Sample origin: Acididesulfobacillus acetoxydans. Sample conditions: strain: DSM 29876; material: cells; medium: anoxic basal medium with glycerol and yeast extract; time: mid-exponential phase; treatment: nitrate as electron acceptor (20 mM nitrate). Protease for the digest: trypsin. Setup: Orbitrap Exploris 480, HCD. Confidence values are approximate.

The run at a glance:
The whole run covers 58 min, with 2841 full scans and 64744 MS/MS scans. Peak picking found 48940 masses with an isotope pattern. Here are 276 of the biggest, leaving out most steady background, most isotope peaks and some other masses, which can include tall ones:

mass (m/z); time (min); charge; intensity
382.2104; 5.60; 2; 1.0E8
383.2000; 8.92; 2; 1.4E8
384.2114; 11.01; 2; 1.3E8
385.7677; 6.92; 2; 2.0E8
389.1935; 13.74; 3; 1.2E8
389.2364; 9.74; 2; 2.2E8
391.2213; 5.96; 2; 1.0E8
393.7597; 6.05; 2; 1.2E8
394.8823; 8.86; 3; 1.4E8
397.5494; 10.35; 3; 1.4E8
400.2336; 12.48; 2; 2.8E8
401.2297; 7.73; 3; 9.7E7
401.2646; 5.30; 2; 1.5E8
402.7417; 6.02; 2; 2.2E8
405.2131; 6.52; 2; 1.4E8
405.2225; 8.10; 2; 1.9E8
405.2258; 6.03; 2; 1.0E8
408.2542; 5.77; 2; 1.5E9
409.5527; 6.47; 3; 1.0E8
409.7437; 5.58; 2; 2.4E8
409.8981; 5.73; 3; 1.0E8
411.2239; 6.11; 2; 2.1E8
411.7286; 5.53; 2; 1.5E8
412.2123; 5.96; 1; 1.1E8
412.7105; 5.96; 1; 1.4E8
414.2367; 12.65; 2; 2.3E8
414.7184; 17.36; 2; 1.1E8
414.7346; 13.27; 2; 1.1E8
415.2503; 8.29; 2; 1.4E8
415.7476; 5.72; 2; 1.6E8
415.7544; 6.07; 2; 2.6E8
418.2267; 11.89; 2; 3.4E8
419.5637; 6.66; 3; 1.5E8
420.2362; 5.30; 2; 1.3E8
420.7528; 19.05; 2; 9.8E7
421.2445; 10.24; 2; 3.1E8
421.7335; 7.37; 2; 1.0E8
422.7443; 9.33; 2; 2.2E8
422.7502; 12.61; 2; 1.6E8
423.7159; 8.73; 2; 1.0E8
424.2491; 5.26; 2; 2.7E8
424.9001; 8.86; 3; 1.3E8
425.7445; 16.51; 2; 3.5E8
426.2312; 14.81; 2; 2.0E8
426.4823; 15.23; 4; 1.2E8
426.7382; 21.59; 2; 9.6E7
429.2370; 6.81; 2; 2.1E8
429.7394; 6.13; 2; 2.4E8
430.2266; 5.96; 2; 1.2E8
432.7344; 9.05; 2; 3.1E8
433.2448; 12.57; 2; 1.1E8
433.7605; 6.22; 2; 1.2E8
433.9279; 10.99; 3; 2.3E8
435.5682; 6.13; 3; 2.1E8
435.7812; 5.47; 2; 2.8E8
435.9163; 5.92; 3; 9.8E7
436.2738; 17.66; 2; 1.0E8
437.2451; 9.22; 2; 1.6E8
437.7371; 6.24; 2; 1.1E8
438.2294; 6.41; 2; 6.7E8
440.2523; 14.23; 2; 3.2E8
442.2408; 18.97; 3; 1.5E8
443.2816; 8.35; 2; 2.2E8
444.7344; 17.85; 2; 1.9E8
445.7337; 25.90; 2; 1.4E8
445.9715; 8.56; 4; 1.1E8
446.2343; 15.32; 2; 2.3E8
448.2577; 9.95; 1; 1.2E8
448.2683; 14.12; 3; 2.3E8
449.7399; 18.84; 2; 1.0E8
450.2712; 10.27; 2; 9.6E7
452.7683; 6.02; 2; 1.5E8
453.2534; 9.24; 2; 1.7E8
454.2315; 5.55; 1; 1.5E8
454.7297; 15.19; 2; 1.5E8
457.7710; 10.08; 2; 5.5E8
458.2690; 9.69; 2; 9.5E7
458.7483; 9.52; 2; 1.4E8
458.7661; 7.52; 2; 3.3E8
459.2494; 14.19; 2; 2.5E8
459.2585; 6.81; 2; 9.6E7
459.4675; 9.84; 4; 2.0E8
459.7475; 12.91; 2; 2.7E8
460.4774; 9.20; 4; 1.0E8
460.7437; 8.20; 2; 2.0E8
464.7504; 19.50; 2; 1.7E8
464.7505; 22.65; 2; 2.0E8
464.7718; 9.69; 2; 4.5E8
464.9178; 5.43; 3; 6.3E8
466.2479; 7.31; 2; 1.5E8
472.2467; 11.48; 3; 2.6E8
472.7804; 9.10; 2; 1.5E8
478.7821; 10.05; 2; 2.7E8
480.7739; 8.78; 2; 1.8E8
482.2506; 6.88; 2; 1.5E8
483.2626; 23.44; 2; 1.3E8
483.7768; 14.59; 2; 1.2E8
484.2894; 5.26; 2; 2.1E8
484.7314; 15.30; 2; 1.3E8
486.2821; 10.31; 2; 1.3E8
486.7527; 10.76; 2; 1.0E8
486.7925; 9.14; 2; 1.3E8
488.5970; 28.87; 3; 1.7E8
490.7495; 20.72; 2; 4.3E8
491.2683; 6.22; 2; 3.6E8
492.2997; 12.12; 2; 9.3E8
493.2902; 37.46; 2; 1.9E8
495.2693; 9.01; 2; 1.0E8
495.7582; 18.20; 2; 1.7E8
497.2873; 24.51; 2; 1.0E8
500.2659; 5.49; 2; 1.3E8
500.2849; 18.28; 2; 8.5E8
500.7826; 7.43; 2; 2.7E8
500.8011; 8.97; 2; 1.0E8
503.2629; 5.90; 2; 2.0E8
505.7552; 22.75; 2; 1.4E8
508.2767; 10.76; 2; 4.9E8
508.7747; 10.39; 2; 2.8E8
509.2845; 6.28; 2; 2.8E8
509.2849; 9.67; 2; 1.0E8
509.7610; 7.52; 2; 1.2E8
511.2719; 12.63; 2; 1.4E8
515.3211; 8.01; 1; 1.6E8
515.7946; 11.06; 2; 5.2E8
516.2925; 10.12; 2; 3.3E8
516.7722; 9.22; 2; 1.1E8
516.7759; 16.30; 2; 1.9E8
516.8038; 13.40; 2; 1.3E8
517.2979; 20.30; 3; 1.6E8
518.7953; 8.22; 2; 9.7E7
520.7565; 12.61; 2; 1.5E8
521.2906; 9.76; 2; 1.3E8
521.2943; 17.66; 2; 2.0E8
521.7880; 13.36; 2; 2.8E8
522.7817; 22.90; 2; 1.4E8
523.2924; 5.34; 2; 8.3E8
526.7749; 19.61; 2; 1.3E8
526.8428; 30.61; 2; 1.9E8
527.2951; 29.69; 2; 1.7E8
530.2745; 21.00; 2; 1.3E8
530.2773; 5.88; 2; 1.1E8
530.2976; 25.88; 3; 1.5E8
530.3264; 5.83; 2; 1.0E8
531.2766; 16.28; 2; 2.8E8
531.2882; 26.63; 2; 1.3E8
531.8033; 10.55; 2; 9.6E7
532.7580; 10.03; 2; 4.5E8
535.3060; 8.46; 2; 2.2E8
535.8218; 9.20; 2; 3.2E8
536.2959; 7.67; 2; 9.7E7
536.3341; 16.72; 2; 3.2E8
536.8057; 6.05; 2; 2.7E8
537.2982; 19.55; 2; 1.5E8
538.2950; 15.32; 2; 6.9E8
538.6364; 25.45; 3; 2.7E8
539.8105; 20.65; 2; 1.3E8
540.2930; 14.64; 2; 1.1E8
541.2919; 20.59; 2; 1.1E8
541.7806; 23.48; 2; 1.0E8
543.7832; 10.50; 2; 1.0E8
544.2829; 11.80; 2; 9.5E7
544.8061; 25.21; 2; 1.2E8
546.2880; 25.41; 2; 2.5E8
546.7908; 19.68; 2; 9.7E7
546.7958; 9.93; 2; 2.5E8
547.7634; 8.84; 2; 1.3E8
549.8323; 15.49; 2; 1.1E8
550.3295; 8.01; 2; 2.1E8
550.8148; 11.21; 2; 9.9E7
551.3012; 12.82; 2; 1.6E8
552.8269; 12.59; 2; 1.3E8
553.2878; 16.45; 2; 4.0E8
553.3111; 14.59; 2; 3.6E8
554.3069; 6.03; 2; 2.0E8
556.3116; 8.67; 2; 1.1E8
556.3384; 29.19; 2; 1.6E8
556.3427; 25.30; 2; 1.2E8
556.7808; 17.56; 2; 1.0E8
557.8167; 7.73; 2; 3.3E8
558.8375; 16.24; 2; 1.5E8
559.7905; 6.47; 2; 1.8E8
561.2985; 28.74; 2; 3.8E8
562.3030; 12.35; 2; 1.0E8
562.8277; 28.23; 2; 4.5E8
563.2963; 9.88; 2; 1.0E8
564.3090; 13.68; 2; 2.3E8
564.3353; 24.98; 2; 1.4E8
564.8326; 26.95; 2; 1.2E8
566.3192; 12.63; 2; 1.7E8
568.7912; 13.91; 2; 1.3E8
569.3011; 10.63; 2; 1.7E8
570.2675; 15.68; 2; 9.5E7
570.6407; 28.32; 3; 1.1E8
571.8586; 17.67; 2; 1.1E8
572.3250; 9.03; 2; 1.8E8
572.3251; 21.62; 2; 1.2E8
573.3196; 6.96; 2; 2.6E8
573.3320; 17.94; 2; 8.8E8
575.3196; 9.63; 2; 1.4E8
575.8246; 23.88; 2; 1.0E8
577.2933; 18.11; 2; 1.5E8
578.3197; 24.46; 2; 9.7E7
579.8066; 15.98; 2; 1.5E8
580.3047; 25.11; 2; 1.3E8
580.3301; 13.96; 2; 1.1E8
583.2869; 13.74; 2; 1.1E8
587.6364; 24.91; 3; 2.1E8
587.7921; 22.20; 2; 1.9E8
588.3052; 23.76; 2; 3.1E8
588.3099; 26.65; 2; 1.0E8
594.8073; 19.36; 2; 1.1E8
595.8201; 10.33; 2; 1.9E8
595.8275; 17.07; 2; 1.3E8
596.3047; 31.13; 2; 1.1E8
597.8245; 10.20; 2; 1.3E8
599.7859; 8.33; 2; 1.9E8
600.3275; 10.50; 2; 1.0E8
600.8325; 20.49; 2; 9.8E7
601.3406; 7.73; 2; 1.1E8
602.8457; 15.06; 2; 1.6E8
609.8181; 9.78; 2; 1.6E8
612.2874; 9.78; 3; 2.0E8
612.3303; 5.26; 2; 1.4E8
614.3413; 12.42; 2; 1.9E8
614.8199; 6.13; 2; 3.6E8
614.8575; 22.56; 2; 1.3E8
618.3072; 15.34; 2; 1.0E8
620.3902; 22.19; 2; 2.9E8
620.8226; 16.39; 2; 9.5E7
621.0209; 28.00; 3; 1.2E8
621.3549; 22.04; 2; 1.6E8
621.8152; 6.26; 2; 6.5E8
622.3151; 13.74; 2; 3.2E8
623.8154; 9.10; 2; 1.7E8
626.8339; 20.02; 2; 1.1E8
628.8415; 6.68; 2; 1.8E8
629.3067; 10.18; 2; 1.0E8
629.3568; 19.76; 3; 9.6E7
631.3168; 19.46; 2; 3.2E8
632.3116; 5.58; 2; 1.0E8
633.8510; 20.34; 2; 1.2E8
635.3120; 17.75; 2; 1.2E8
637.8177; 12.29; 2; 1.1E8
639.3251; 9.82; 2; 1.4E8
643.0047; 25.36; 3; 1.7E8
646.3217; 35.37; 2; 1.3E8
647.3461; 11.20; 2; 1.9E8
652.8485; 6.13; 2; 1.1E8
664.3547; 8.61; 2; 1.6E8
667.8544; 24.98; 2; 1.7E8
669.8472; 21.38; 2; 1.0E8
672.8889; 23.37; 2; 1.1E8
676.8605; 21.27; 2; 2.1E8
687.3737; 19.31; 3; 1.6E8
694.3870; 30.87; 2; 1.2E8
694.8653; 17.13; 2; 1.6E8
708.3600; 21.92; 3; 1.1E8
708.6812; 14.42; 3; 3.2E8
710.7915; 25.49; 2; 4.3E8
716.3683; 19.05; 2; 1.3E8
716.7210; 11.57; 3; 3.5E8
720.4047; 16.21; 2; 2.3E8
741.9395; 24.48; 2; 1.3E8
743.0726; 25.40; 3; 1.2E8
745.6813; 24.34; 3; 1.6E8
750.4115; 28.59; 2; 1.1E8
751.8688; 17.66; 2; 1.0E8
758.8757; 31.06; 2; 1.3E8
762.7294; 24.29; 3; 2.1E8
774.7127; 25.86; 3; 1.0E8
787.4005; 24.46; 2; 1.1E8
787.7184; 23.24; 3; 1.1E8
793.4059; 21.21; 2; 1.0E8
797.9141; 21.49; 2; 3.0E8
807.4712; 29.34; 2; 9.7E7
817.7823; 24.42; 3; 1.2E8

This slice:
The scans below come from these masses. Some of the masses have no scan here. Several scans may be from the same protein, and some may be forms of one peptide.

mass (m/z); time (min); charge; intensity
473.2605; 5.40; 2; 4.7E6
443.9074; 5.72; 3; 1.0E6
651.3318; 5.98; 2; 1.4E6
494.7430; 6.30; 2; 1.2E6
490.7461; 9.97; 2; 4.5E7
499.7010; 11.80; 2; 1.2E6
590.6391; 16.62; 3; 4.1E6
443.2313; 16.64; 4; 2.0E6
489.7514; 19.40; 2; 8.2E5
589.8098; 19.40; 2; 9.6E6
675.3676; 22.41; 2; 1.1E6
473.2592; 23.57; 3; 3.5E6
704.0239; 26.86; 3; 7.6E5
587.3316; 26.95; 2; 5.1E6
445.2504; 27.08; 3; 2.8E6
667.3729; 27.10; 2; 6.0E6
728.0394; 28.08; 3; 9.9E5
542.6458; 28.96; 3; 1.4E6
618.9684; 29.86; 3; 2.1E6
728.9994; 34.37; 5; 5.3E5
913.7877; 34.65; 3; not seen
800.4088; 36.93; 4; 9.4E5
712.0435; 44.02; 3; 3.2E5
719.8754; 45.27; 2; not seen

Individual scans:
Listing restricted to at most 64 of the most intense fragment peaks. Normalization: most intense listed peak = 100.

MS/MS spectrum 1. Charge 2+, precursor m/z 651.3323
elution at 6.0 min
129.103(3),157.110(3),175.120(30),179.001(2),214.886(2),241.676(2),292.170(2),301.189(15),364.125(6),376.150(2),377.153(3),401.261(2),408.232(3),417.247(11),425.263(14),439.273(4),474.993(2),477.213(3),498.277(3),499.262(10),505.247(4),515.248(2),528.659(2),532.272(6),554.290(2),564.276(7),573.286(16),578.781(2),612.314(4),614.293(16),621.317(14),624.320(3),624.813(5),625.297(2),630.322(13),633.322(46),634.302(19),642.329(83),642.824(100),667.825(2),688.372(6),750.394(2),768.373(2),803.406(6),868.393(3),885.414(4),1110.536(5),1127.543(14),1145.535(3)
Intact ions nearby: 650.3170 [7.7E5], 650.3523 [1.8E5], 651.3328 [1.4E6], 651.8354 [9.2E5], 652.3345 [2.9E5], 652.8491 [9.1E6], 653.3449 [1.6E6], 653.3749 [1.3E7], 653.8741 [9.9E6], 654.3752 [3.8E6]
Ions assigned:
m/z 157.110: y1-H2O+
m/z 175.120: y1+
m/z 417.247: y3+
m/z 499.262: b5+
m/z 515.248: y4-NH3+
m/z 532.272: y4+
m/z 564.276: b10++
m/z 614.293: b6+
m/z 642.329: precursor-H2O++
m/z 642.824: precursor-NH3++
m/z 688.372: y5+
m/z 803.406: y6+
m/z 868.393: b8-NH3+
m/z 885.414: b8+
m/z 1110.536: b10-NH3+
m/z 1127.543: b10+
Putative peptide: LGGRDDRDIER [near certain]
Protein: Dipeptide epimerase (DEACI_1991, A0A8S0XYP6)

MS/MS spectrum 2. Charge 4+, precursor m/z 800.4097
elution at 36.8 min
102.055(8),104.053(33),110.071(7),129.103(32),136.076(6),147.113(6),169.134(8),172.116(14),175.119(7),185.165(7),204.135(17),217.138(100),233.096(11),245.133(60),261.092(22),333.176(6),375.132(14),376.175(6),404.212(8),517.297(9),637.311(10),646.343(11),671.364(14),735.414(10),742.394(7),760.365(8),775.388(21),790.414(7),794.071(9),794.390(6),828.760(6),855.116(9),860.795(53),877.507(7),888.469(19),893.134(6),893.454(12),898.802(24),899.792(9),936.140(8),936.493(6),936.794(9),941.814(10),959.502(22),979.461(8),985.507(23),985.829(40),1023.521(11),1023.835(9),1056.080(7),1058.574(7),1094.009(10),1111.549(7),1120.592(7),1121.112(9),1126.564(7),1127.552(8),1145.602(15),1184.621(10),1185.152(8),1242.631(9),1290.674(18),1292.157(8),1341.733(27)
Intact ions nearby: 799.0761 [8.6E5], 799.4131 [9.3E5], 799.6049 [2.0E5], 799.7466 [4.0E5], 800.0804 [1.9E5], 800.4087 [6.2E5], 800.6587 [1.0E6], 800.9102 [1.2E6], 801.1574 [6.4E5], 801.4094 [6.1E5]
Ions assigned:
m/z 102.055: immonium E
m/z 104.053: immonium M
m/z 129.103: y1-H2O+
m/z 147.113: y1+
m/z 204.135: y2+
m/z 217.138: a2+
m/z 233.096: int ME-CO
m/z 245.133: b2+
m/z 261.092: int ME
m/z 333.176: y3+
m/z 375.132: int MEN
m/z 376.175: b3+
m/z 404.212: y4+
m/z 517.297: y5+
m/z 646.343: y6+
m/z 671.364: y13++
m/z 735.414: y14++
m/z 775.388: y7+
m/z 860.795: y24+++
m/z 877.507: y17++
m/z 888.469: y8+
m/z 898.802: y25+++
m/z 941.814: y26+++
m/z 959.502: y9+
m/z 985.507: y27+++
m/z 1056.080: y20++
m/z 1058.574: y10+
m/z 1111.549: b20-H2O++
m/z 1120.592: y21++
m/z 1145.602: y11+
m/z 1184.621: y22++
m/z 1290.674: y24++
m/z 1341.733: y13+
Putative peptide: MLMENPDQEELDKGVKPVSVALEEIAEGK [near certain]
Protein: DNA-directed RNA polymerase subunit omega (rpoZ, A0A8S0WHP3)

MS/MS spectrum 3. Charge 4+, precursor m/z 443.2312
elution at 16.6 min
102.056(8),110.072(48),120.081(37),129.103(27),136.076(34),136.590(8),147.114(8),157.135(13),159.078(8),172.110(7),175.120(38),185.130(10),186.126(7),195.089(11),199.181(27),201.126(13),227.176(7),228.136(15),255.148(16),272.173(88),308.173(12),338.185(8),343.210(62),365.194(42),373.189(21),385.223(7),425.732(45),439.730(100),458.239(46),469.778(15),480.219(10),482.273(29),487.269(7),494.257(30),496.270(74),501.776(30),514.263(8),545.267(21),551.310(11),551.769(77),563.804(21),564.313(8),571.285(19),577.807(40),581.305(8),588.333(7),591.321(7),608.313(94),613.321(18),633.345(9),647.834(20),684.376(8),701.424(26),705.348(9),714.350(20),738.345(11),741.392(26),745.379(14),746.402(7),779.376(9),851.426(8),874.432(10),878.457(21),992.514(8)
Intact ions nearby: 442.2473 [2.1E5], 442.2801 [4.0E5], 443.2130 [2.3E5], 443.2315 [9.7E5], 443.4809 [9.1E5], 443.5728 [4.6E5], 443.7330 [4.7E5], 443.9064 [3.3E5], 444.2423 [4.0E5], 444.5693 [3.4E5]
Ions assigned:
m/z 102.056: immonium E
m/z 110.072: immonium H
m/z 136.076: immonium Y
m/z 136.590: y2++
m/z 159.078: int AS
m/z 172.110: y3++
m/z 175.120: y1+
m/z 195.089: int GH
m/z 228.136: int GIG
m/z 255.148: y2-NH3+
m/z 272.173: y2+
m/z 308.173: int IGH
m/z 343.210: y3+
m/z 365.194: int GIGH
m/z 385.223: b3+
m/z 439.730: b8++
m/z 458.239: y4+
m/z 487.269: b9-H2O++
m/z 496.270: b9++
m/z 514.263: b4+
m/z 545.267: y5+
m/z 571.285: b5+
m/z 577.807: b10++
m/z 613.321: b11++
m/z 647.834: b12-H2O++
m/z 684.376: b6+
m/z 705.348: b13-H2O++
m/z 714.350: b13++
m/z 741.392: b7+
m/z 779.376: y7+
m/z 874.432: y8-H2O+
m/z 878.457: b8+
Putative peptide: LRDEGIGHLYASDAPR [near certain]
Protein: Histidine phosphatase superfamily (DEACI_1927, A0A8S0VWV4)

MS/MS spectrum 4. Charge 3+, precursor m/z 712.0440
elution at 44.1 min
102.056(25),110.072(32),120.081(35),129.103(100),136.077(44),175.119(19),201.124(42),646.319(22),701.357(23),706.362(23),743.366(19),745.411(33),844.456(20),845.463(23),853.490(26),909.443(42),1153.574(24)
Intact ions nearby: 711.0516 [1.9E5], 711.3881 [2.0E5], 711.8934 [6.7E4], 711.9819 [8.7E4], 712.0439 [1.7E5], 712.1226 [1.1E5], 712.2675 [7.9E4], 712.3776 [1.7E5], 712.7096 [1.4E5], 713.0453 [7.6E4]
Ions assigned: none made
Putative peptide: no reliable match

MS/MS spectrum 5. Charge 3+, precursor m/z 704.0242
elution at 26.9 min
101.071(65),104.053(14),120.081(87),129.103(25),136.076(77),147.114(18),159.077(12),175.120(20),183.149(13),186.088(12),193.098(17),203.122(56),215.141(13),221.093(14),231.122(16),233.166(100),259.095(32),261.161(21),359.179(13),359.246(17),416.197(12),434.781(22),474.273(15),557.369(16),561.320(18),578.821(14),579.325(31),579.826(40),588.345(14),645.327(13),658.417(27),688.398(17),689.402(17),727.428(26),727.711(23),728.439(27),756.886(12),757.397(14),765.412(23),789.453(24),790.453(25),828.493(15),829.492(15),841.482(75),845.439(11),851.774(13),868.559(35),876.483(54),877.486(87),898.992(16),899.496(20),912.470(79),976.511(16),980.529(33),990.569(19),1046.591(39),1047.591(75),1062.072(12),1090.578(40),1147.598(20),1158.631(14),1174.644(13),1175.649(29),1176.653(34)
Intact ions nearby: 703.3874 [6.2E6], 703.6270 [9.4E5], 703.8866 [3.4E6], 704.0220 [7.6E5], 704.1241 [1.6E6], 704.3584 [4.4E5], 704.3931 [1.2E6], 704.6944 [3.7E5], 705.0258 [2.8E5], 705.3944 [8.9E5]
Ions assigned:
m/z 101.071: immonium Q
m/z 120.081: immonium F
m/z 159.077: b2+
m/z 175.120: y1+
m/z 756.886: y12++
m/z 876.483: y7-H2O+
m/z 912.470: y15++
m/z 976.511: y16++
Putative peptide: SAQPDVFAVWDTEPHRVR [toss-up]
Protein: Histidine phosphatase superfamily (DEACI_1927, A0A8S0VWV4), if the peptide is right
Looks chimeric with: MVQGLSTTIDAIR, 2+, precursor 702.88. Ions: b3+ 359.179, b4+ 416.197, y4+ 474.273, y6+ 688.398, y7+ 789.453, y10+ 1046.591, y11+ 1174.644

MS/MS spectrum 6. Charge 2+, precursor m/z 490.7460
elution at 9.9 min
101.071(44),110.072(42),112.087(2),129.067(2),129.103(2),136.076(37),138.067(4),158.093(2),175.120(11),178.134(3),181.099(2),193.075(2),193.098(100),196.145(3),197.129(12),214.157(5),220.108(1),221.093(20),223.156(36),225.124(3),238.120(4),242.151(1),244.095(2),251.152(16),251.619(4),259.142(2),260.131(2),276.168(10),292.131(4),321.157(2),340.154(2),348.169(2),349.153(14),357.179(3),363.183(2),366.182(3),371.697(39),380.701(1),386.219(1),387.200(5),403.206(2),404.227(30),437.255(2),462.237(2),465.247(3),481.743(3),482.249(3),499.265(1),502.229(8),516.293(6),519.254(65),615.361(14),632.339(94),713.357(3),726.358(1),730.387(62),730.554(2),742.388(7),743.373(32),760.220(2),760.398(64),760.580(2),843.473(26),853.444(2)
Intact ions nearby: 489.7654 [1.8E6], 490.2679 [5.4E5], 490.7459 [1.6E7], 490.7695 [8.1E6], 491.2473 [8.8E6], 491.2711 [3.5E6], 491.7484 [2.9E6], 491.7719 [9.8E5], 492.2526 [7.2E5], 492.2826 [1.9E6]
Ions assigned:
m/z 101.071: immonium Q
m/z 112.087: immonium R-NH3
m/z 136.076: immonium Y
m/z 158.093: y1-NH3+
m/z 175.120: y1+
m/z 193.098: a2+
m/z 214.157: int QI-CO
m/z 221.093: b2+
m/z 242.151: int QI
m/z 244.095: int DQ
m/z 251.619: y4-NH3++
m/z 259.142: y2-NH3+
m/z 260.131: y4++
m/z 276.168: y2+
m/z 292.131: int YQ
m/z 321.157: a3+
m/z 349.153: b3+
m/z 357.179: int QID
m/z 371.697: y6-H2O++
m/z 380.701: y6++
m/z 386.219: y3-H2O+
m/z 387.200: y3-NH3+
m/z 404.227: y3+
m/z 462.237: b4+
m/z 481.743: precursor-H2O++
m/z 482.249: precursor-H2O++ isotope
m/z 502.229: y4-NH3+
m/z 519.254: y4+
m/z 632.339: y5+
m/z 742.388: y6-H2O+
m/z 743.373: y6-NH3+
m/z 760.398: y6+
Putative peptide: GYQIDQTR [near certain]
Protein: Creatinase/Aminopeptidase P/Spt16, N-terminal (DEACI_0686, A0A8S0XV61)
Looks chimeric with: HIDVLNNR, 2+, precursor 490.77. Ions: b2+ 251.152, y3+ 403.206, b4+ 465.247, y4+ 516.293, y5+ 615.361, y6+ 730.387, y7+ 843.473

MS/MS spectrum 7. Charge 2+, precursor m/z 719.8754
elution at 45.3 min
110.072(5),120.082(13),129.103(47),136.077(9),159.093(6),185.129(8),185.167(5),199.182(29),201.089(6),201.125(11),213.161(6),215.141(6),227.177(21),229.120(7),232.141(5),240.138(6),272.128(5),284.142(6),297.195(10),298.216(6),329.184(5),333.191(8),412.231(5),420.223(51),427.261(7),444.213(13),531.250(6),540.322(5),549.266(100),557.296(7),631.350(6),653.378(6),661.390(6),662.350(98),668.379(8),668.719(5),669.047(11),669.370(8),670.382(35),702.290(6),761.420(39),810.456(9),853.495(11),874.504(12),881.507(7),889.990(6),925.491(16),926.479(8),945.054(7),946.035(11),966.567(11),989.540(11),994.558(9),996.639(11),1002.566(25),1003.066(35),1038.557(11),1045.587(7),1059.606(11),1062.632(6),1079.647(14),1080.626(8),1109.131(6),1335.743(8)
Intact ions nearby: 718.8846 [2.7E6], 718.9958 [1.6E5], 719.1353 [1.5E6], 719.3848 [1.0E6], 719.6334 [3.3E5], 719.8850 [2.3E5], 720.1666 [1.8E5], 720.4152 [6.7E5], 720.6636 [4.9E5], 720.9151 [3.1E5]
Ions assigned: none made
Putative peptide: not identified
Some peaks fit a peptide that may have been co-isolated: ILAEKDPAKLPWKELGVDIVIESTGR, 4+, precursor 720.16. Ions: b2+ 227.177, y2+ 232.141, y4+ 420.223, y5+ 549.266, y6+ 662.350, y7+ 761.420, y8+ 874.504, b9+ 966.567, b10+ 1079.647

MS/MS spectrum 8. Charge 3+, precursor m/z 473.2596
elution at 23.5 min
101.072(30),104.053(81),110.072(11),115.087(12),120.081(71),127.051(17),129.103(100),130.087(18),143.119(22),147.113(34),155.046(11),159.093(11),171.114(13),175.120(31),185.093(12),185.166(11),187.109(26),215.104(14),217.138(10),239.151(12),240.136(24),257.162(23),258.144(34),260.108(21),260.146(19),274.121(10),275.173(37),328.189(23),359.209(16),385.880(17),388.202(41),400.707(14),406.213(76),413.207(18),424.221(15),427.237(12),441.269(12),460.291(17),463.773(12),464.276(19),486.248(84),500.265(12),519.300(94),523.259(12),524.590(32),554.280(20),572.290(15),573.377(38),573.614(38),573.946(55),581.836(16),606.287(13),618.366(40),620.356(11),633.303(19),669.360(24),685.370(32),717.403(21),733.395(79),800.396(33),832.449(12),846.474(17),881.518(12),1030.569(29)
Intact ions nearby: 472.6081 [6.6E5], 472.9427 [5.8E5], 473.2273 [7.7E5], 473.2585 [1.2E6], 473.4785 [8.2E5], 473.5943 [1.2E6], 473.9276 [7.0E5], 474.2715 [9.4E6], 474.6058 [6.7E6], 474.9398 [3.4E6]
Ions assigned:
m/z 101.072: immonium Q
m/z 104.053: immonium M
m/z 129.103: y1-H2O+
m/z 130.087: y1-NH3+
m/z 147.113: y1+
m/z 185.093: int PS
m/z 187.109: int DV-CO
m/z 215.104: int DV
m/z 257.162: y2-H2O+
m/z 258.144: y2-NH3+
m/z 260.108: int MQ
m/z 260.146: b2+
m/z 275.173: y2+
m/z 328.189: int LDV
m/z 388.202: b3+
m/z 400.707: b7++
m/z 406.213: y3+
m/z 413.207: int PSLD
m/z 519.300: y4+
m/z 554.280: b5-H2O+
m/z 572.290: b5+
m/z 618.366: y5+
m/z 685.370: b6+
m/z 733.395: y6+
m/z 800.396: b7+
m/z 846.474: y7+
m/z 1030.569: y9+
Putative peptide: MKQPSLDVLMQK [near certain]
Protein: DNA-directed RNA polymerase subunit omega (rpoZ, A0A8S0WHP3)

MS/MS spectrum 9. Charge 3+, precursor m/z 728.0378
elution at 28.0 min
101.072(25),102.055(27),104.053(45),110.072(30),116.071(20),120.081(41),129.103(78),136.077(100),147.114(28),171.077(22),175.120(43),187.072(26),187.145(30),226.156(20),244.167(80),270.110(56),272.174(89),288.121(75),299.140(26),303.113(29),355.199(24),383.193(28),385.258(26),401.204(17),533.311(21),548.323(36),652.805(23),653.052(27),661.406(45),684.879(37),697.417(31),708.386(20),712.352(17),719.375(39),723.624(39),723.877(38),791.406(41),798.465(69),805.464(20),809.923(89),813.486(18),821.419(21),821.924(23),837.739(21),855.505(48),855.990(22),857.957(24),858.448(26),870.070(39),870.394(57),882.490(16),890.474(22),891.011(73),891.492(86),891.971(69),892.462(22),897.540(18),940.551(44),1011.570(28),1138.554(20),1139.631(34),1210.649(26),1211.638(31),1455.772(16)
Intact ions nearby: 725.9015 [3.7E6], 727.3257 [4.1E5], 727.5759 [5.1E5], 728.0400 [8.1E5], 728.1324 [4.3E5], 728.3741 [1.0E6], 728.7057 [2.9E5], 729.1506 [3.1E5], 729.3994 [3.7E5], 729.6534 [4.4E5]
Ions assigned:
m/z 101.072: immonium Q
m/z 110.072: immonium H
m/z 136.077: immonium Y
m/z 175.120: y1+
m/z 187.072: b2+
m/z 270.110: b3-H2O+
m/z 272.174: y2+
m/z 288.121: b3+
m/z 383.193: b4-H2O+
m/z 385.258: y3+
m/z 401.204: b4+
m/z 548.323: y4+
m/z 661.406: y5+
m/z 684.879: y12++
m/z 719.375: y13-H2O++
m/z 798.465: y6+
m/z 809.923: y14++
m/z 897.540: y7+
m/z 1011.570: y8+
m/z 1139.631: y9+
m/z 1455.772: y13+
Putative peptide: ADTLYYSGTAQNVHLYIPR [near certain]
Protein: Creatinase/Aminopeptidase P/Spt16, N-terminal (DEACI_0686, A0A8S0XV61)

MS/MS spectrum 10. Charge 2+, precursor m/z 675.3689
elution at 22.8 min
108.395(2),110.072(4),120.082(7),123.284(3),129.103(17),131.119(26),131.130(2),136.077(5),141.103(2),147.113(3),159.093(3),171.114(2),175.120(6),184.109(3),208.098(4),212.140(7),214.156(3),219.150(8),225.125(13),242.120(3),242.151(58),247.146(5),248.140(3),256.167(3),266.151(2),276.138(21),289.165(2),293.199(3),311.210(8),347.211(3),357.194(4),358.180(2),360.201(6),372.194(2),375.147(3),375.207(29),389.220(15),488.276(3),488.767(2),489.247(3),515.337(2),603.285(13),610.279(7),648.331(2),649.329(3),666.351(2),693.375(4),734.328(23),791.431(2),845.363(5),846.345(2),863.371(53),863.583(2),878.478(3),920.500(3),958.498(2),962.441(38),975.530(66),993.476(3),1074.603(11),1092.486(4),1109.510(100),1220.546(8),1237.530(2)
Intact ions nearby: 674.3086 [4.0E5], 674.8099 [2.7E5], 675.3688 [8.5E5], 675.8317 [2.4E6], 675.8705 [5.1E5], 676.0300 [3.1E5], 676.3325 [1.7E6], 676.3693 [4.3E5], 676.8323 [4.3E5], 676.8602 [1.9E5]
Ions assigned:
m/z 120.082: immonium F
m/z 175.120: y1+
m/z 212.140: b2-CH4SO+
m/z 276.138: b2+
m/z 311.210: b3-CH4SO+
m/z 347.211: a3+
m/z 357.194: b3-H2O+
m/z 358.180: b3-NH3+
m/z 375.207: b3+
m/z 515.337: y4+
m/z 878.478: y7+
m/z 958.498: y8-NH3+
m/z 975.530: y8+
m/z 1074.603: y9+
Putative peptide: M[Oxidation]KVPSFELQVR [near certain]
Protein: Creatinase/Aminopeptidase P/Spt16, N-terminal (DEACI_0686, A0A8S0XV61)
Looks chimeric with: LQFVEMNEANR, 2+, precursor 675.83. Ions: b2+ 242.151, y2+ 289.165, y3+ 360.201, b3+ 389.220, y4+ 489.247, y5+ 603.285, y6+ 734.328, y7+ 863.371, y8+ 962.441, y9+ 1109.510

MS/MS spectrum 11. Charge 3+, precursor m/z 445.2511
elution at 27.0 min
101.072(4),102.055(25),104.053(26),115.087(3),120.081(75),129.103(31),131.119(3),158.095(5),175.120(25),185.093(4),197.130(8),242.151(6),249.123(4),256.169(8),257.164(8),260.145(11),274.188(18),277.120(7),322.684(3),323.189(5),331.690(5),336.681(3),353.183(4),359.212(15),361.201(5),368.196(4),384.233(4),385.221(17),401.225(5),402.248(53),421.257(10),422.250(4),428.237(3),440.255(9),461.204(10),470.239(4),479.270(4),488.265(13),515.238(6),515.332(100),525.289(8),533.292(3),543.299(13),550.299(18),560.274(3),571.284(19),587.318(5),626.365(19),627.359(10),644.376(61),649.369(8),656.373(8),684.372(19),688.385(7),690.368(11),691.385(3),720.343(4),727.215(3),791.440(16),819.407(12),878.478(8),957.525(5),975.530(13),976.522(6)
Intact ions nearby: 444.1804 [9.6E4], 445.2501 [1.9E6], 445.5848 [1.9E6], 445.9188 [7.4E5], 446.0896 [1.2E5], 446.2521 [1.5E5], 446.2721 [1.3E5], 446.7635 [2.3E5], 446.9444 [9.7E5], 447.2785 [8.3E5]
Relative to scan 10, this peptide measures about 15.99 Da lighter. The peaks in common include that scan's y1+, y4+, y7+ and y8+. Shifted by that mass: scan 10's b2+ to 260.145, b3+ to 359.212.
Ions assigned:
m/z 101.072: immonium Q
m/z 102.055: immonium E
m/z 104.053: immonium M
m/z 120.081: immonium F
m/z 158.095: y1-NH3+
m/z 175.120: y1+
m/z 185.093: int PS
m/z 197.130: int VP
m/z 242.151: int LQ
m/z 249.123: int FE-CO
m/z 257.164: y2-NH3+
m/z 260.145: b2+
m/z 274.188: y2+
m/z 277.120: int FE
m/z 336.681: b6-H2O++
m/z 359.212: b3+
m/z 385.221: y3-NH3+
m/z 402.248: y3+
m/z 461.204: int PSFE
m/z 488.265: y8++
m/z 515.332: y4+
m/z 525.289: b5-H2O+
m/z 543.299: b5+
m/z 626.365: y5-H2O+
m/z 644.376: y5+
m/z 690.368: b6+
m/z 791.440: y6+
m/z 819.407: b7+
m/z 878.478: y7+
m/z 957.525: y8-H2O+
m/z 975.530: y8+
Putative peptide: MKVPSFELQVR [near certain]
Protein: Creatinase/Aminopeptidase P/Spt16, N-terminal (DEACI_0686, A0A8S0XV61)

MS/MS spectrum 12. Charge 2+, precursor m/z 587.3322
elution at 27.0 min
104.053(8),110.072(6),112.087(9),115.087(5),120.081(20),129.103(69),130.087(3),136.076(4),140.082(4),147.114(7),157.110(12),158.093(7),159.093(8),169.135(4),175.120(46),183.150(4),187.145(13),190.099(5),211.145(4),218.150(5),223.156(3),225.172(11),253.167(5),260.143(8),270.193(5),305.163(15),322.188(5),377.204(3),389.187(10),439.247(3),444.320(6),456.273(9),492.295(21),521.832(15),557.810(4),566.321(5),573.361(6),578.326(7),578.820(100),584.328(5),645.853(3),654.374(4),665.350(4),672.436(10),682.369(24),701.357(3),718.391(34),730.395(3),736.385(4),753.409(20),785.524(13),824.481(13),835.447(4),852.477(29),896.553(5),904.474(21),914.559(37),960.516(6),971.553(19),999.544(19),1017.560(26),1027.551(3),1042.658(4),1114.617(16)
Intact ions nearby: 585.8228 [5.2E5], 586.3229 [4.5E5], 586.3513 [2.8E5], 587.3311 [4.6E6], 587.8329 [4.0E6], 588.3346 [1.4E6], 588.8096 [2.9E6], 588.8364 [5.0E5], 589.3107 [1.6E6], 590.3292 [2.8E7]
Ions assigned:
m/z 112.087: immonium R-NH3
m/z 120.081: immonium F
m/z 157.110: y1-H2O+
m/z 158.093: y1-NH3+
m/z 159.093: immonium W
m/z 175.120: y1+
m/z 253.167: b2-NH3+
m/z 270.193: b2+
m/z 305.163: y2-NH3+
m/z 322.188: y2+
m/z 377.204: b6++
m/z 439.247: b3-NH3+
m/z 456.273: b3+
m/z 492.295: y4+
m/z 578.326: precursor-H2O++
m/z 578.820: precursor-NH3++
m/z 654.374: a5+
m/z 665.350: b5-NH3+
m/z 682.369: b5+
m/z 701.357: y6-NH3+
m/z 718.391: y6+
m/z 736.385: b6-NH3+
m/z 753.409: b6+
m/z 824.481: a7+
m/z 835.447: b7-NH3+
m/z 852.477: b7+
m/z 904.474: y7+
m/z 971.553: a8+
m/z 999.544: b8+
m/z 1017.560: y8+
Putative peptide: RLWPEAVFR [near certain]
Protein: Creatinase/Aminopeptidase P/Spt16, N-terminal (DEACI_0686, A0A8S0XV61)
Looks chimeric with: MKELVELLAK, 2+, precursor 587.35. Ions: y1+ 147.114, y2+ 218.150, b2+ 260.143, b3+ 389.187, y4+ 444.320, y5+ 573.361, y6+ 672.436, y8+ 914.559, y9+ 1042.658

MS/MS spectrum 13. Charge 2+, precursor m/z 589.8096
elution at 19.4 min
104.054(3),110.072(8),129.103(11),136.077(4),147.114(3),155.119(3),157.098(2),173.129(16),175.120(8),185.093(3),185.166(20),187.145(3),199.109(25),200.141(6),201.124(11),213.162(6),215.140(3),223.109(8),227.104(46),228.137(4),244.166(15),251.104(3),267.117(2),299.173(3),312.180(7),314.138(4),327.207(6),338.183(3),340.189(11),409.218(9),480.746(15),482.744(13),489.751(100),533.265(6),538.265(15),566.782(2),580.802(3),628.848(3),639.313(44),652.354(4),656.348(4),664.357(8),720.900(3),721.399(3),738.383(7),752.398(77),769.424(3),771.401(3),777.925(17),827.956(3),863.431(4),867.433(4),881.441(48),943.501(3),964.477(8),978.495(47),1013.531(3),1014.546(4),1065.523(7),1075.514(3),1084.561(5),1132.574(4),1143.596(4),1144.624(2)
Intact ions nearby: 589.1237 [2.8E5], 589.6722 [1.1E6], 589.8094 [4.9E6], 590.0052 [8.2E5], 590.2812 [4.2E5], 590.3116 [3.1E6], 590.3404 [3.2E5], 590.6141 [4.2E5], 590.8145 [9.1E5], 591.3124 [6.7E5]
Ions assigned:
m/z 136.077: immonium Y
m/z 157.098: int SP-CO
m/z 173.129: a2+
m/z 175.120: y1+
m/z 185.093: int SP
m/z 187.145: int LT-CO
m/z 199.109: int PE-CO
m/z 201.124: b2+
m/z 215.140: int LT
m/z 227.104: int PE
m/z 314.138: int SPE
m/z 338.183: y2+
m/z 340.189: int PEL
m/z 409.218: y3+
m/z 480.746: y8-H2O++
m/z 489.751: y8++
m/z 533.265: y9++
m/z 538.265: y4+
m/z 580.802: precursor-H2O++
m/z 639.313: y5+
m/z 752.398: y6+
m/z 863.431: y7-H2O+
m/z 881.441: y7+
m/z 978.495: y8+
m/z 1065.523: y9+
Putative peptide: LSPELTEAYR [near certain]
Protein: Creatinase/Aminopeptidase P/Spt16, N-terminal (DEACI_0686, A0A8S0XV61)

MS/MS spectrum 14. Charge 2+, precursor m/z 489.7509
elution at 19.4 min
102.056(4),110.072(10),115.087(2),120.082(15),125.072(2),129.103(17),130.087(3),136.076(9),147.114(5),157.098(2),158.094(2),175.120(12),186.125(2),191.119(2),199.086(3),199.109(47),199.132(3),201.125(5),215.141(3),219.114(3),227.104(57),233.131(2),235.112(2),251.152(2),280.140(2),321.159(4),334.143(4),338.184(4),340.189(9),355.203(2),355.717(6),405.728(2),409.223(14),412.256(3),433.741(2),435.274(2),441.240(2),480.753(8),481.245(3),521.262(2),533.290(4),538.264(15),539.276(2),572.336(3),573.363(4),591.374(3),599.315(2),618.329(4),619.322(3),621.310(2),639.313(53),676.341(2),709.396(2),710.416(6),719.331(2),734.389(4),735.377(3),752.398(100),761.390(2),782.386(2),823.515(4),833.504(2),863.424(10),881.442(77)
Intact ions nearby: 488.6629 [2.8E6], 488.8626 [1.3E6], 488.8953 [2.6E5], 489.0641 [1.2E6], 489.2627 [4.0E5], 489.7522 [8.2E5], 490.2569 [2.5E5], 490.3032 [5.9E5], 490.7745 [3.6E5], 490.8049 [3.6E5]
Against scan 13, the neutral mass is about 200.12 Da lighter. The two peak together, so the shorter may have broken off the longer in the ion source. Recurring here: scan 13's y1+, y2+, y3+, y4+, y5+, y6+ and y7+.
Ions assigned:
m/z 102.056: immonium E
m/z 136.076: immonium Y
m/z 158.094: y1-NH3+
m/z 175.120: y1+
m/z 199.109: a2+
m/z 215.141: int LT
m/z 227.104: b2+
m/z 321.159: y2-NH3+
m/z 338.184: y2+
m/z 340.189: b3+
m/z 409.223: y3+
m/z 441.240: b4+
m/z 538.264: y4+
m/z 639.313: y5+
m/z 734.389: y6-H2O+
m/z 735.377: y6-NH3+
m/z 752.398: y6+
m/z 863.424: y7-H2O+
m/z 881.442: y7+
Putative peptide: PELTEAYR [near certain]
Protein: Creatinase/Aminopeptidase P/Spt16, N-terminal (DEACI_0686, A0A8S0XV61)

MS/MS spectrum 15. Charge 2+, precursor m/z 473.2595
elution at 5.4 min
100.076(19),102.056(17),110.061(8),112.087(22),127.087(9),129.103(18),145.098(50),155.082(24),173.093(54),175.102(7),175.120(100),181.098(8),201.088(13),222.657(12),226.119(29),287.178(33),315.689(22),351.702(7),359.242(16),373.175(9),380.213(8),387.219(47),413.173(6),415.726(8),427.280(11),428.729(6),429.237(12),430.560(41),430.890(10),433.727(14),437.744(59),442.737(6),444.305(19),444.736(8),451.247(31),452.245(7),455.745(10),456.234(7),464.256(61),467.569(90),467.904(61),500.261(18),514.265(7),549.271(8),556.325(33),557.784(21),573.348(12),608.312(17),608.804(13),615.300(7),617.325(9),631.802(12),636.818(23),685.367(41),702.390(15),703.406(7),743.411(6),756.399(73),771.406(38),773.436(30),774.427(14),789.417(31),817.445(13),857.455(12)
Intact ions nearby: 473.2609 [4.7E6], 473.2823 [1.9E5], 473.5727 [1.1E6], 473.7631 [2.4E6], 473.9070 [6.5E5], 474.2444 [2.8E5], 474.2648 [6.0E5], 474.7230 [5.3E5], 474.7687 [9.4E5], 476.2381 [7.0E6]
Ions assigned:
m/z 102.056: immonium E
m/z 112.087: immonium R-NH3
m/z 145.098: a2+
m/z 155.082: b2-H2O+
m/z 173.093: b2+
m/z 175.120: y1+
m/z 201.088: int AE
m/z 226.119: b3-H2O+
m/z 287.178: y4++
m/z 351.702: y5++
m/z 373.175: b4+
m/z 387.219: y6++
m/z 427.280: y3-NH3+
m/z 437.744: y7++
m/z 444.305: y3+
m/z 464.256: precursor-H2O++
m/z 556.325: y4-NH3+
m/z 573.348: y4+
m/z 615.300: b6+
m/z 685.367: y5-NH3+
m/z 702.390: y5+
m/z 743.411: a7+
m/z 756.399: y6-NH3+
m/z 771.406: b7+
m/z 773.436: y6+
m/z 857.455: y7-NH3+
Putative peptide: ATAEEIRR [near certain]
Protein: Histidine phosphatase superfamily (DEACI_1927, A0A8S0VWV4)

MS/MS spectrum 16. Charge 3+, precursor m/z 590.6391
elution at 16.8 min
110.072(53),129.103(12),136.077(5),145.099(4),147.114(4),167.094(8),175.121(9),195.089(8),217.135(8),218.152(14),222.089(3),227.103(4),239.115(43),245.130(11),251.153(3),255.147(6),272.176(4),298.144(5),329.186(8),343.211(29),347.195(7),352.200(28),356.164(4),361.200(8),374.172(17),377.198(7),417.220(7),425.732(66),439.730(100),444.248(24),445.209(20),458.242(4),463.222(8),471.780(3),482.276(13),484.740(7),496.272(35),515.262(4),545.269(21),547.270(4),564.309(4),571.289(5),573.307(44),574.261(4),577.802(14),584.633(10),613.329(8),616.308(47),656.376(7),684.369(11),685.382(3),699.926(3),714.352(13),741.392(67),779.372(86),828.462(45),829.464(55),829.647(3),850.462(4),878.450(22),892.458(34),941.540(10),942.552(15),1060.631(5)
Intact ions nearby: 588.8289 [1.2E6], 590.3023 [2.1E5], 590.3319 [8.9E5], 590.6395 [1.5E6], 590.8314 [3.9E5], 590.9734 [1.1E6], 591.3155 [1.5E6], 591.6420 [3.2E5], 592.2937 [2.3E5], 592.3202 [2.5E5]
Same neutral mass as scan 3, in a different charge state and at about the same time. Recurring here: scan 3's b11++, b13++, y1+, y2+, y3+, y4+, y5+ and y7+.
Ions assigned:
m/z 110.072: immonium H
m/z 136.077: immonium Y
m/z 167.094: int GH-CO
m/z 175.121: y1+
m/z 195.089: int GH
m/z 251.153: int HL
m/z 255.147: y2-NH3+
m/z 272.176: y2+
m/z 343.211: y3+
m/z 439.730: b8++
m/z 458.242: y4+
m/z 496.272: b9++
m/z 515.262: y9++
m/z 545.269: y5+
m/z 571.289: b5+
m/z 577.802: b10++
m/z 584.633: precursor-H2O+++
m/z 613.329: b11++
m/z 616.308: y6+
m/z 656.376: a6+
m/z 684.369: b6+
m/z 714.352: b13++
m/z 741.392: b7+
m/z 779.372: y7+
m/z 850.462: a8+
m/z 878.450: b8+
m/z 892.458: y8+
Putative peptide: LRDEGIGHLYASDAPR [near certain]
Protein: Histidine phosphatase superfamily (DEACI_1927, A0A8S0VWV4)

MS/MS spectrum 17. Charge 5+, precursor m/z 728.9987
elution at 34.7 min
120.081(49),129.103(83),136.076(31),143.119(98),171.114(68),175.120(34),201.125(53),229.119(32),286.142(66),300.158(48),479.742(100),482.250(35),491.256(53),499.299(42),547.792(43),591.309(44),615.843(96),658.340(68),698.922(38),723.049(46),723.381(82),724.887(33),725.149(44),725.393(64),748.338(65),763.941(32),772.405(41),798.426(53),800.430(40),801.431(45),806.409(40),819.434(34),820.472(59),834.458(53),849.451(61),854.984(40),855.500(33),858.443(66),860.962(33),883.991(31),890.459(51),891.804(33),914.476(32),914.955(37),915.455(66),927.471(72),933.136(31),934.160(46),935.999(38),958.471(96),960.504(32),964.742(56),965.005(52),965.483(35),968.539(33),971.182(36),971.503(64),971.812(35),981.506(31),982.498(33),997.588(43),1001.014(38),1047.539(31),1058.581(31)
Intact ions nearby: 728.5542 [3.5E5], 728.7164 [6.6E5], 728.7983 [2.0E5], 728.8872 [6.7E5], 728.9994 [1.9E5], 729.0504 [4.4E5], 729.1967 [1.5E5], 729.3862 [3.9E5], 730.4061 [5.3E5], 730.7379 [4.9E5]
Ions assigned: none made
Putative peptide: unknown

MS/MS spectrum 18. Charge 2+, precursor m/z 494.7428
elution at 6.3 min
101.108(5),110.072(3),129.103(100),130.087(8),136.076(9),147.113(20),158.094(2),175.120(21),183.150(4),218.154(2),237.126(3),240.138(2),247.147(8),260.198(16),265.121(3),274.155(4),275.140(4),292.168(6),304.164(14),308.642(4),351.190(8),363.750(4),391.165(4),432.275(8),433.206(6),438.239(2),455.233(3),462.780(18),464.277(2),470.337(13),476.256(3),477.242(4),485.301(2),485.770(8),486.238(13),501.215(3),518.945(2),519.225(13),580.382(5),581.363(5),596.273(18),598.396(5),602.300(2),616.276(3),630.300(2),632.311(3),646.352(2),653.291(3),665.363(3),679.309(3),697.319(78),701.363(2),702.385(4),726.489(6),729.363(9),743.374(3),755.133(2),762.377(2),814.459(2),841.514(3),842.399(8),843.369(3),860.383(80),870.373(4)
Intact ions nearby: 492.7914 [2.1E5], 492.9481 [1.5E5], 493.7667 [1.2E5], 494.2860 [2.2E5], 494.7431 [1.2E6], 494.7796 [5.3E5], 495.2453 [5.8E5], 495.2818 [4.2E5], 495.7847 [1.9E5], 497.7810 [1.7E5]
Ions assigned:
m/z 101.108: a1+
m/z 136.076: immonium Y
m/z 158.094: y1-NH3+
m/z 175.120: y1+
m/z 237.126: int YT-CO
m/z 265.121: int YT
m/z 274.155: b2-H2O+
m/z 275.140: b2-NH3+
m/z 292.168: b2+
m/z 304.164: y2+
m/z 433.206: y3+
m/z 596.273: y4+
m/z 679.309: y5-H2O+
m/z 697.319: y5+
m/z 860.383: y6+
Putative peptide: KYTYEER [near certain]
Protein: Fructose-like permease IIC component 2 (DEACI_0754, A0A8S0WLP1)

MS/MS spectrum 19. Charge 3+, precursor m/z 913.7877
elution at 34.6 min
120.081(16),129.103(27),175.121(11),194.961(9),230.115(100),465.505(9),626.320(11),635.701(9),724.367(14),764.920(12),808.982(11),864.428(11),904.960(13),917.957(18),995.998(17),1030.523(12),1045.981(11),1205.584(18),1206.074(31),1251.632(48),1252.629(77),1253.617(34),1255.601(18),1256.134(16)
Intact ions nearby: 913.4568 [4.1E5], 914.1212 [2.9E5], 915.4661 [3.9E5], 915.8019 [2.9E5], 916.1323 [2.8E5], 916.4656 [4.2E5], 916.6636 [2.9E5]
Ions assigned: none made
Putative peptide: unknown

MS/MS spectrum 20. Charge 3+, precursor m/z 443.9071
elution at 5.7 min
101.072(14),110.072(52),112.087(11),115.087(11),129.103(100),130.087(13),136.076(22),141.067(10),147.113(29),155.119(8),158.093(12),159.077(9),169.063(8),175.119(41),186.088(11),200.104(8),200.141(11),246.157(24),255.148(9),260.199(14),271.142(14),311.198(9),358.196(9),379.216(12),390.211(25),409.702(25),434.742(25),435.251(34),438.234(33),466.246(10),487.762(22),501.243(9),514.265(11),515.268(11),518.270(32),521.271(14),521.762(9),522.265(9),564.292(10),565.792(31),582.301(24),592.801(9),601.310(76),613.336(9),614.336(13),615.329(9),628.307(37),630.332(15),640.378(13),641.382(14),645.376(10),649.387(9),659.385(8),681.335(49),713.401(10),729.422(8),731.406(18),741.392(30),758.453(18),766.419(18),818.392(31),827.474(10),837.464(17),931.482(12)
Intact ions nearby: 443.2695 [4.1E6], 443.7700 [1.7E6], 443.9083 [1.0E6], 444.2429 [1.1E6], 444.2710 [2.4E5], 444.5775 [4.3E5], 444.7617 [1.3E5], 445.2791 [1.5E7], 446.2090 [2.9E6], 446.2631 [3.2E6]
Ions assigned:
m/z 110.072: immonium H
m/z 129.103: y1-H2O+
m/z 130.087: y1-NH3+
m/z 147.113: y1+
m/z 158.093: a2+
m/z 169.063: b2-NH3+
m/z 186.088: b2+
m/z 438.234: precursor-NH3+++
m/z 487.762: y10++
m/z 564.292: b6+
m/z 582.301: y6+
m/z 766.419: y8+
m/z 837.464: y9+
Putative peptide: ANAVHAAIGGPHSK [very likely]
Protein: 4-hydroxythreonine-4-phosphate dehydrogenase (DEACI_3188, A0A8S0Y0D8)

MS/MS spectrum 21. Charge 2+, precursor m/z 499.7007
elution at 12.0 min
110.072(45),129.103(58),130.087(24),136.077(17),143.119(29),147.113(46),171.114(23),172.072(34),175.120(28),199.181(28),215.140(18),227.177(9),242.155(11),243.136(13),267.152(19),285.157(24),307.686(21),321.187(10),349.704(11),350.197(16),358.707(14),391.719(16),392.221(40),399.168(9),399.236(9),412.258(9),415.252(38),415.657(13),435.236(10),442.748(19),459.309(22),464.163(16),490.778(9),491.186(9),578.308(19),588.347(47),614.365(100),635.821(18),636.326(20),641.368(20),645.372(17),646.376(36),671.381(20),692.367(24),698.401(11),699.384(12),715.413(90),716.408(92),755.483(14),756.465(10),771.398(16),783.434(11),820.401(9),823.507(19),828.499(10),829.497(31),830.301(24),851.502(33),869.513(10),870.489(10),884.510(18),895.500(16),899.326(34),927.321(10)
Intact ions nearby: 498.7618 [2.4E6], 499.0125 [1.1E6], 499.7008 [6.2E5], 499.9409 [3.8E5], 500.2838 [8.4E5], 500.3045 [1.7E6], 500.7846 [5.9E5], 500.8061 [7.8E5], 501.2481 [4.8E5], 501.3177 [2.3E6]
Ions assigned: none made
Putative peptide: not identified

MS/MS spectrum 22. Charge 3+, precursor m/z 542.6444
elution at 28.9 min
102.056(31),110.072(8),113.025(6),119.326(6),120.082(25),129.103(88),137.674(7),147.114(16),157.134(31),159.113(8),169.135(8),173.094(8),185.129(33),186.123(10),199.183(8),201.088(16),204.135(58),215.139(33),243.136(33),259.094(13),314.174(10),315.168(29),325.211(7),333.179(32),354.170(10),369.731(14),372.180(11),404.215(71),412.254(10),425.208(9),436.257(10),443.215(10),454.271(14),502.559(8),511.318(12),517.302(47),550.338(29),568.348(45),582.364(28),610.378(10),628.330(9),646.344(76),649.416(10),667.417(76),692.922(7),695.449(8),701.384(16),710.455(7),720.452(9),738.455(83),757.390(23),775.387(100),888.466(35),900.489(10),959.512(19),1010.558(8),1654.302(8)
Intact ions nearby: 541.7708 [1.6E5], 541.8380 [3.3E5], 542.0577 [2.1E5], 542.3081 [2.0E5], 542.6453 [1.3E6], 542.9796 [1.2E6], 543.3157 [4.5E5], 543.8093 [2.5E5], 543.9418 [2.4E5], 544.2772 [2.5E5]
Against scan 2, this peptide measures about 1572.70 Da lighter. Recurring here: scan 2's y2+, y3+, y4+, y5+, y6+, y7+, y8+ and y9+.
Ions assigned:
m/z 102.056: immonium E
m/z 129.103: a2+
m/z 147.114: y1+
m/z 157.134: int AL-CO
m/z 173.094: int AE-CO
m/z 185.129: int AL
m/z 186.123: y2-H2O+
m/z 201.088: int AE
m/z 204.135: y2+
m/z 215.139: int LE-CO
m/z 243.136: int LE
m/z 259.094: int EE
m/z 314.174: int ALE
m/z 315.168: y3-H2O+
m/z 325.211: b7-H2O++
m/z 333.179: y3+
m/z 354.170: int LEE-H2O
m/z 369.731: b8++
m/z 372.180: int LEE
m/z 404.215: y4+
m/z 412.254: int KPVS
m/z 443.215: int ALEE
m/z 454.271: int PVSVA
m/z 517.302: y5+
m/z 550.338: b6-H2O+
m/z 568.348: b6+
m/z 628.330: y6-H2O+
m/z 646.344: y6+
m/z 667.417: b7+
m/z 710.455: a8+
m/z 720.452: b8-H2O+
m/z 738.455: b8+
m/z 775.387: y7+
m/z 888.466: y8+
m/z 959.512: y9+
Putative peptide: GVKPVSVALEEIAEGK [near certain]
Protein: DNA-directed RNA polymerase subunit omega (rpoZ, A0A8S0WHP3)

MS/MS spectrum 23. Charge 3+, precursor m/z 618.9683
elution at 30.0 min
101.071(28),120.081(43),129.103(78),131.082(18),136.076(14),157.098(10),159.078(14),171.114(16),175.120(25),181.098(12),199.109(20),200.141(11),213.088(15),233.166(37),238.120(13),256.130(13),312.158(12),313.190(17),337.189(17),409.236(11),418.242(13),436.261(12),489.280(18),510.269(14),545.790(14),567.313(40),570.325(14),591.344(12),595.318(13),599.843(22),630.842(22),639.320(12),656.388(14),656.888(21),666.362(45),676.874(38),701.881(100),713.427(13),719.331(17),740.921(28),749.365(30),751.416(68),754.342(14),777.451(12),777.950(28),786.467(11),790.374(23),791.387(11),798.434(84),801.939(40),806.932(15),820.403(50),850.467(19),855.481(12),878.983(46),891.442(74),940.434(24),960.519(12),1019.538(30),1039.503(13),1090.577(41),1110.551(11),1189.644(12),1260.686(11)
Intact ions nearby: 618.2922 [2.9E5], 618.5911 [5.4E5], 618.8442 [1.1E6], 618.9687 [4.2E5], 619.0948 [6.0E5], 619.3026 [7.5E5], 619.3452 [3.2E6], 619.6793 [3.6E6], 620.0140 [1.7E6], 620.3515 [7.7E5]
Ions assigned:
m/z 101.071: immonium Q
m/z 120.081: immonium F
m/z 131.082: a2+
m/z 159.078: b2+
m/z 175.120: y1+
m/z 409.236: y3+
m/z 639.320: y5+
m/z 754.342: y6+
m/z 940.434: y7+
m/z 1039.503: y8+
m/z 1110.551: y9+
Putative peptide: SAQPDVFAVWDTEPHR [very likely]
Protein: Histidine phosphatase superfamily (DEACI_1927, A0A8S0VWV4)
Looks chimeric with: VGPTVAAAVAKAAMESGVAR, 3+, precursor 619.34. Ions: b2+ 157.098, y5+ 489.280, y7+ 749.365, y8+ 820.403, y9+ 891.442, y10+ 1019.538, y11+ 1090.577, y12+ 1189.644, y13+ 1260.686

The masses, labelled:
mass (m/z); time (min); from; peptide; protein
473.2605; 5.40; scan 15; ATAEEIRR; Histidine phosphatase superfamily (A0A8S0VWV4)
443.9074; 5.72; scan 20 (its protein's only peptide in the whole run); ANAVHAAIGGPHSK; 4-hydroxythreonine-4-phosphate dehydrogenase (A0A8S0Y0D8) (rests on one peptide)
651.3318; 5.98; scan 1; LGGRDDRDIER; Dipeptide epimerase (A0A8S0XYP6)
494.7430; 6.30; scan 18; KYTYEER; Fructose-like permease IIC component 2 (A0A8S0WLP1)
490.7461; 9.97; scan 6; GYQIDQTR; Creatinase/Aminopeptidase P/Spt16, N-terminal (A0A8S0XV61)
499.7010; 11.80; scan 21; unassigned; -
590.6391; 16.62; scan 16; LRDEGIGHLYASDAPR; Histidine phosphatase superfamily (A0A8S0VWV4)
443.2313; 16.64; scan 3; LRDEGIGHLYASDAPR; Histidine phosphatase superfamily (A0A8S0VWV4)
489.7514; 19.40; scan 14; PELTEAYR; Creatinase/Aminopeptidase P/Spt16, N-terminal (A0A8S0XV61)
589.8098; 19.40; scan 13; LSPELTEAYR; Creatinase/Aminopeptidase P/Spt16, N-terminal (A0A8S0XV61)
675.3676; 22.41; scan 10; M[Oxidation]KVPSFELQVR; Creatinase/Aminopeptidase P/Spt16, N-terminal (A0A8S0XV61)
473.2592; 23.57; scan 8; MKQPSLDVLMQK; rpoZ
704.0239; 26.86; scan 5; SAQPDVFAVWDTEPHRVR (uncertain); Histidine phosphatase superfamily (A0A8S0VWV4), if the peptide is right
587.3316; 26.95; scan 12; RLWPEAVFR; Creatinase/Aminopeptidase P/Spt16, N-terminal (A0A8S0XV61)
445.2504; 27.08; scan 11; MKVPSFELQVR; Creatinase/Aminopeptidase P/Spt16, N-terminal (A0A8S0XV61)
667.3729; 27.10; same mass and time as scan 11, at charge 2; MKVPSFELQVR; Creatinase/Aminopeptidase P/Spt16, N-terminal (A0A8S0XV61)
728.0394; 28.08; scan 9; ADTLYYSGTAQNVHLYIPR; Creatinase/Aminopeptidase P/Spt16, N-terminal (A0A8S0XV61)
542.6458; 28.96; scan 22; GVKPVSVALEEIAEGK; rpoZ
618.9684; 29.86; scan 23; SAQPDVFAVWDTEPHR; Histidine phosphatase superfamily (A0A8S0VWV4)
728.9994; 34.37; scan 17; unassigned; -
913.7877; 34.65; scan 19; unassigned; -
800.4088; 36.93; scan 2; MLMENPDQEELDKGVKPVSVALEEIAEGK; rpoZ
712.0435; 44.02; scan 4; unassigned; -
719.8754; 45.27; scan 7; unassigned; -

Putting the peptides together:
- Scans 2, 8 and 22: 3 peptides of DNA-directed RNA polymerase subunit omega (rpoZ, A0A8S0WHP3). These scans cover residues 1-12 and 29-57 of its 68 residues.
- Scans 3, 15, 16 and 23: 3 peptides of Histidine phosphatase superfamily (DEACI_1927, A0A8S0VWV4). These scans cover residues 79-94, 97-104 and 135-150 of its 240 residues. Scan 5 may belong here too.
- Scans 6, 9, 10, 11, 12, 13 and 14: 6 peptides of Creatinase/Aminopeptidase P/Spt16, N-terminal (DEACI_0686, A0A8S0XV61). These scans cover residues 1-11, 33-51, 115-123, 252-259 and 266-275 of its 411 residues.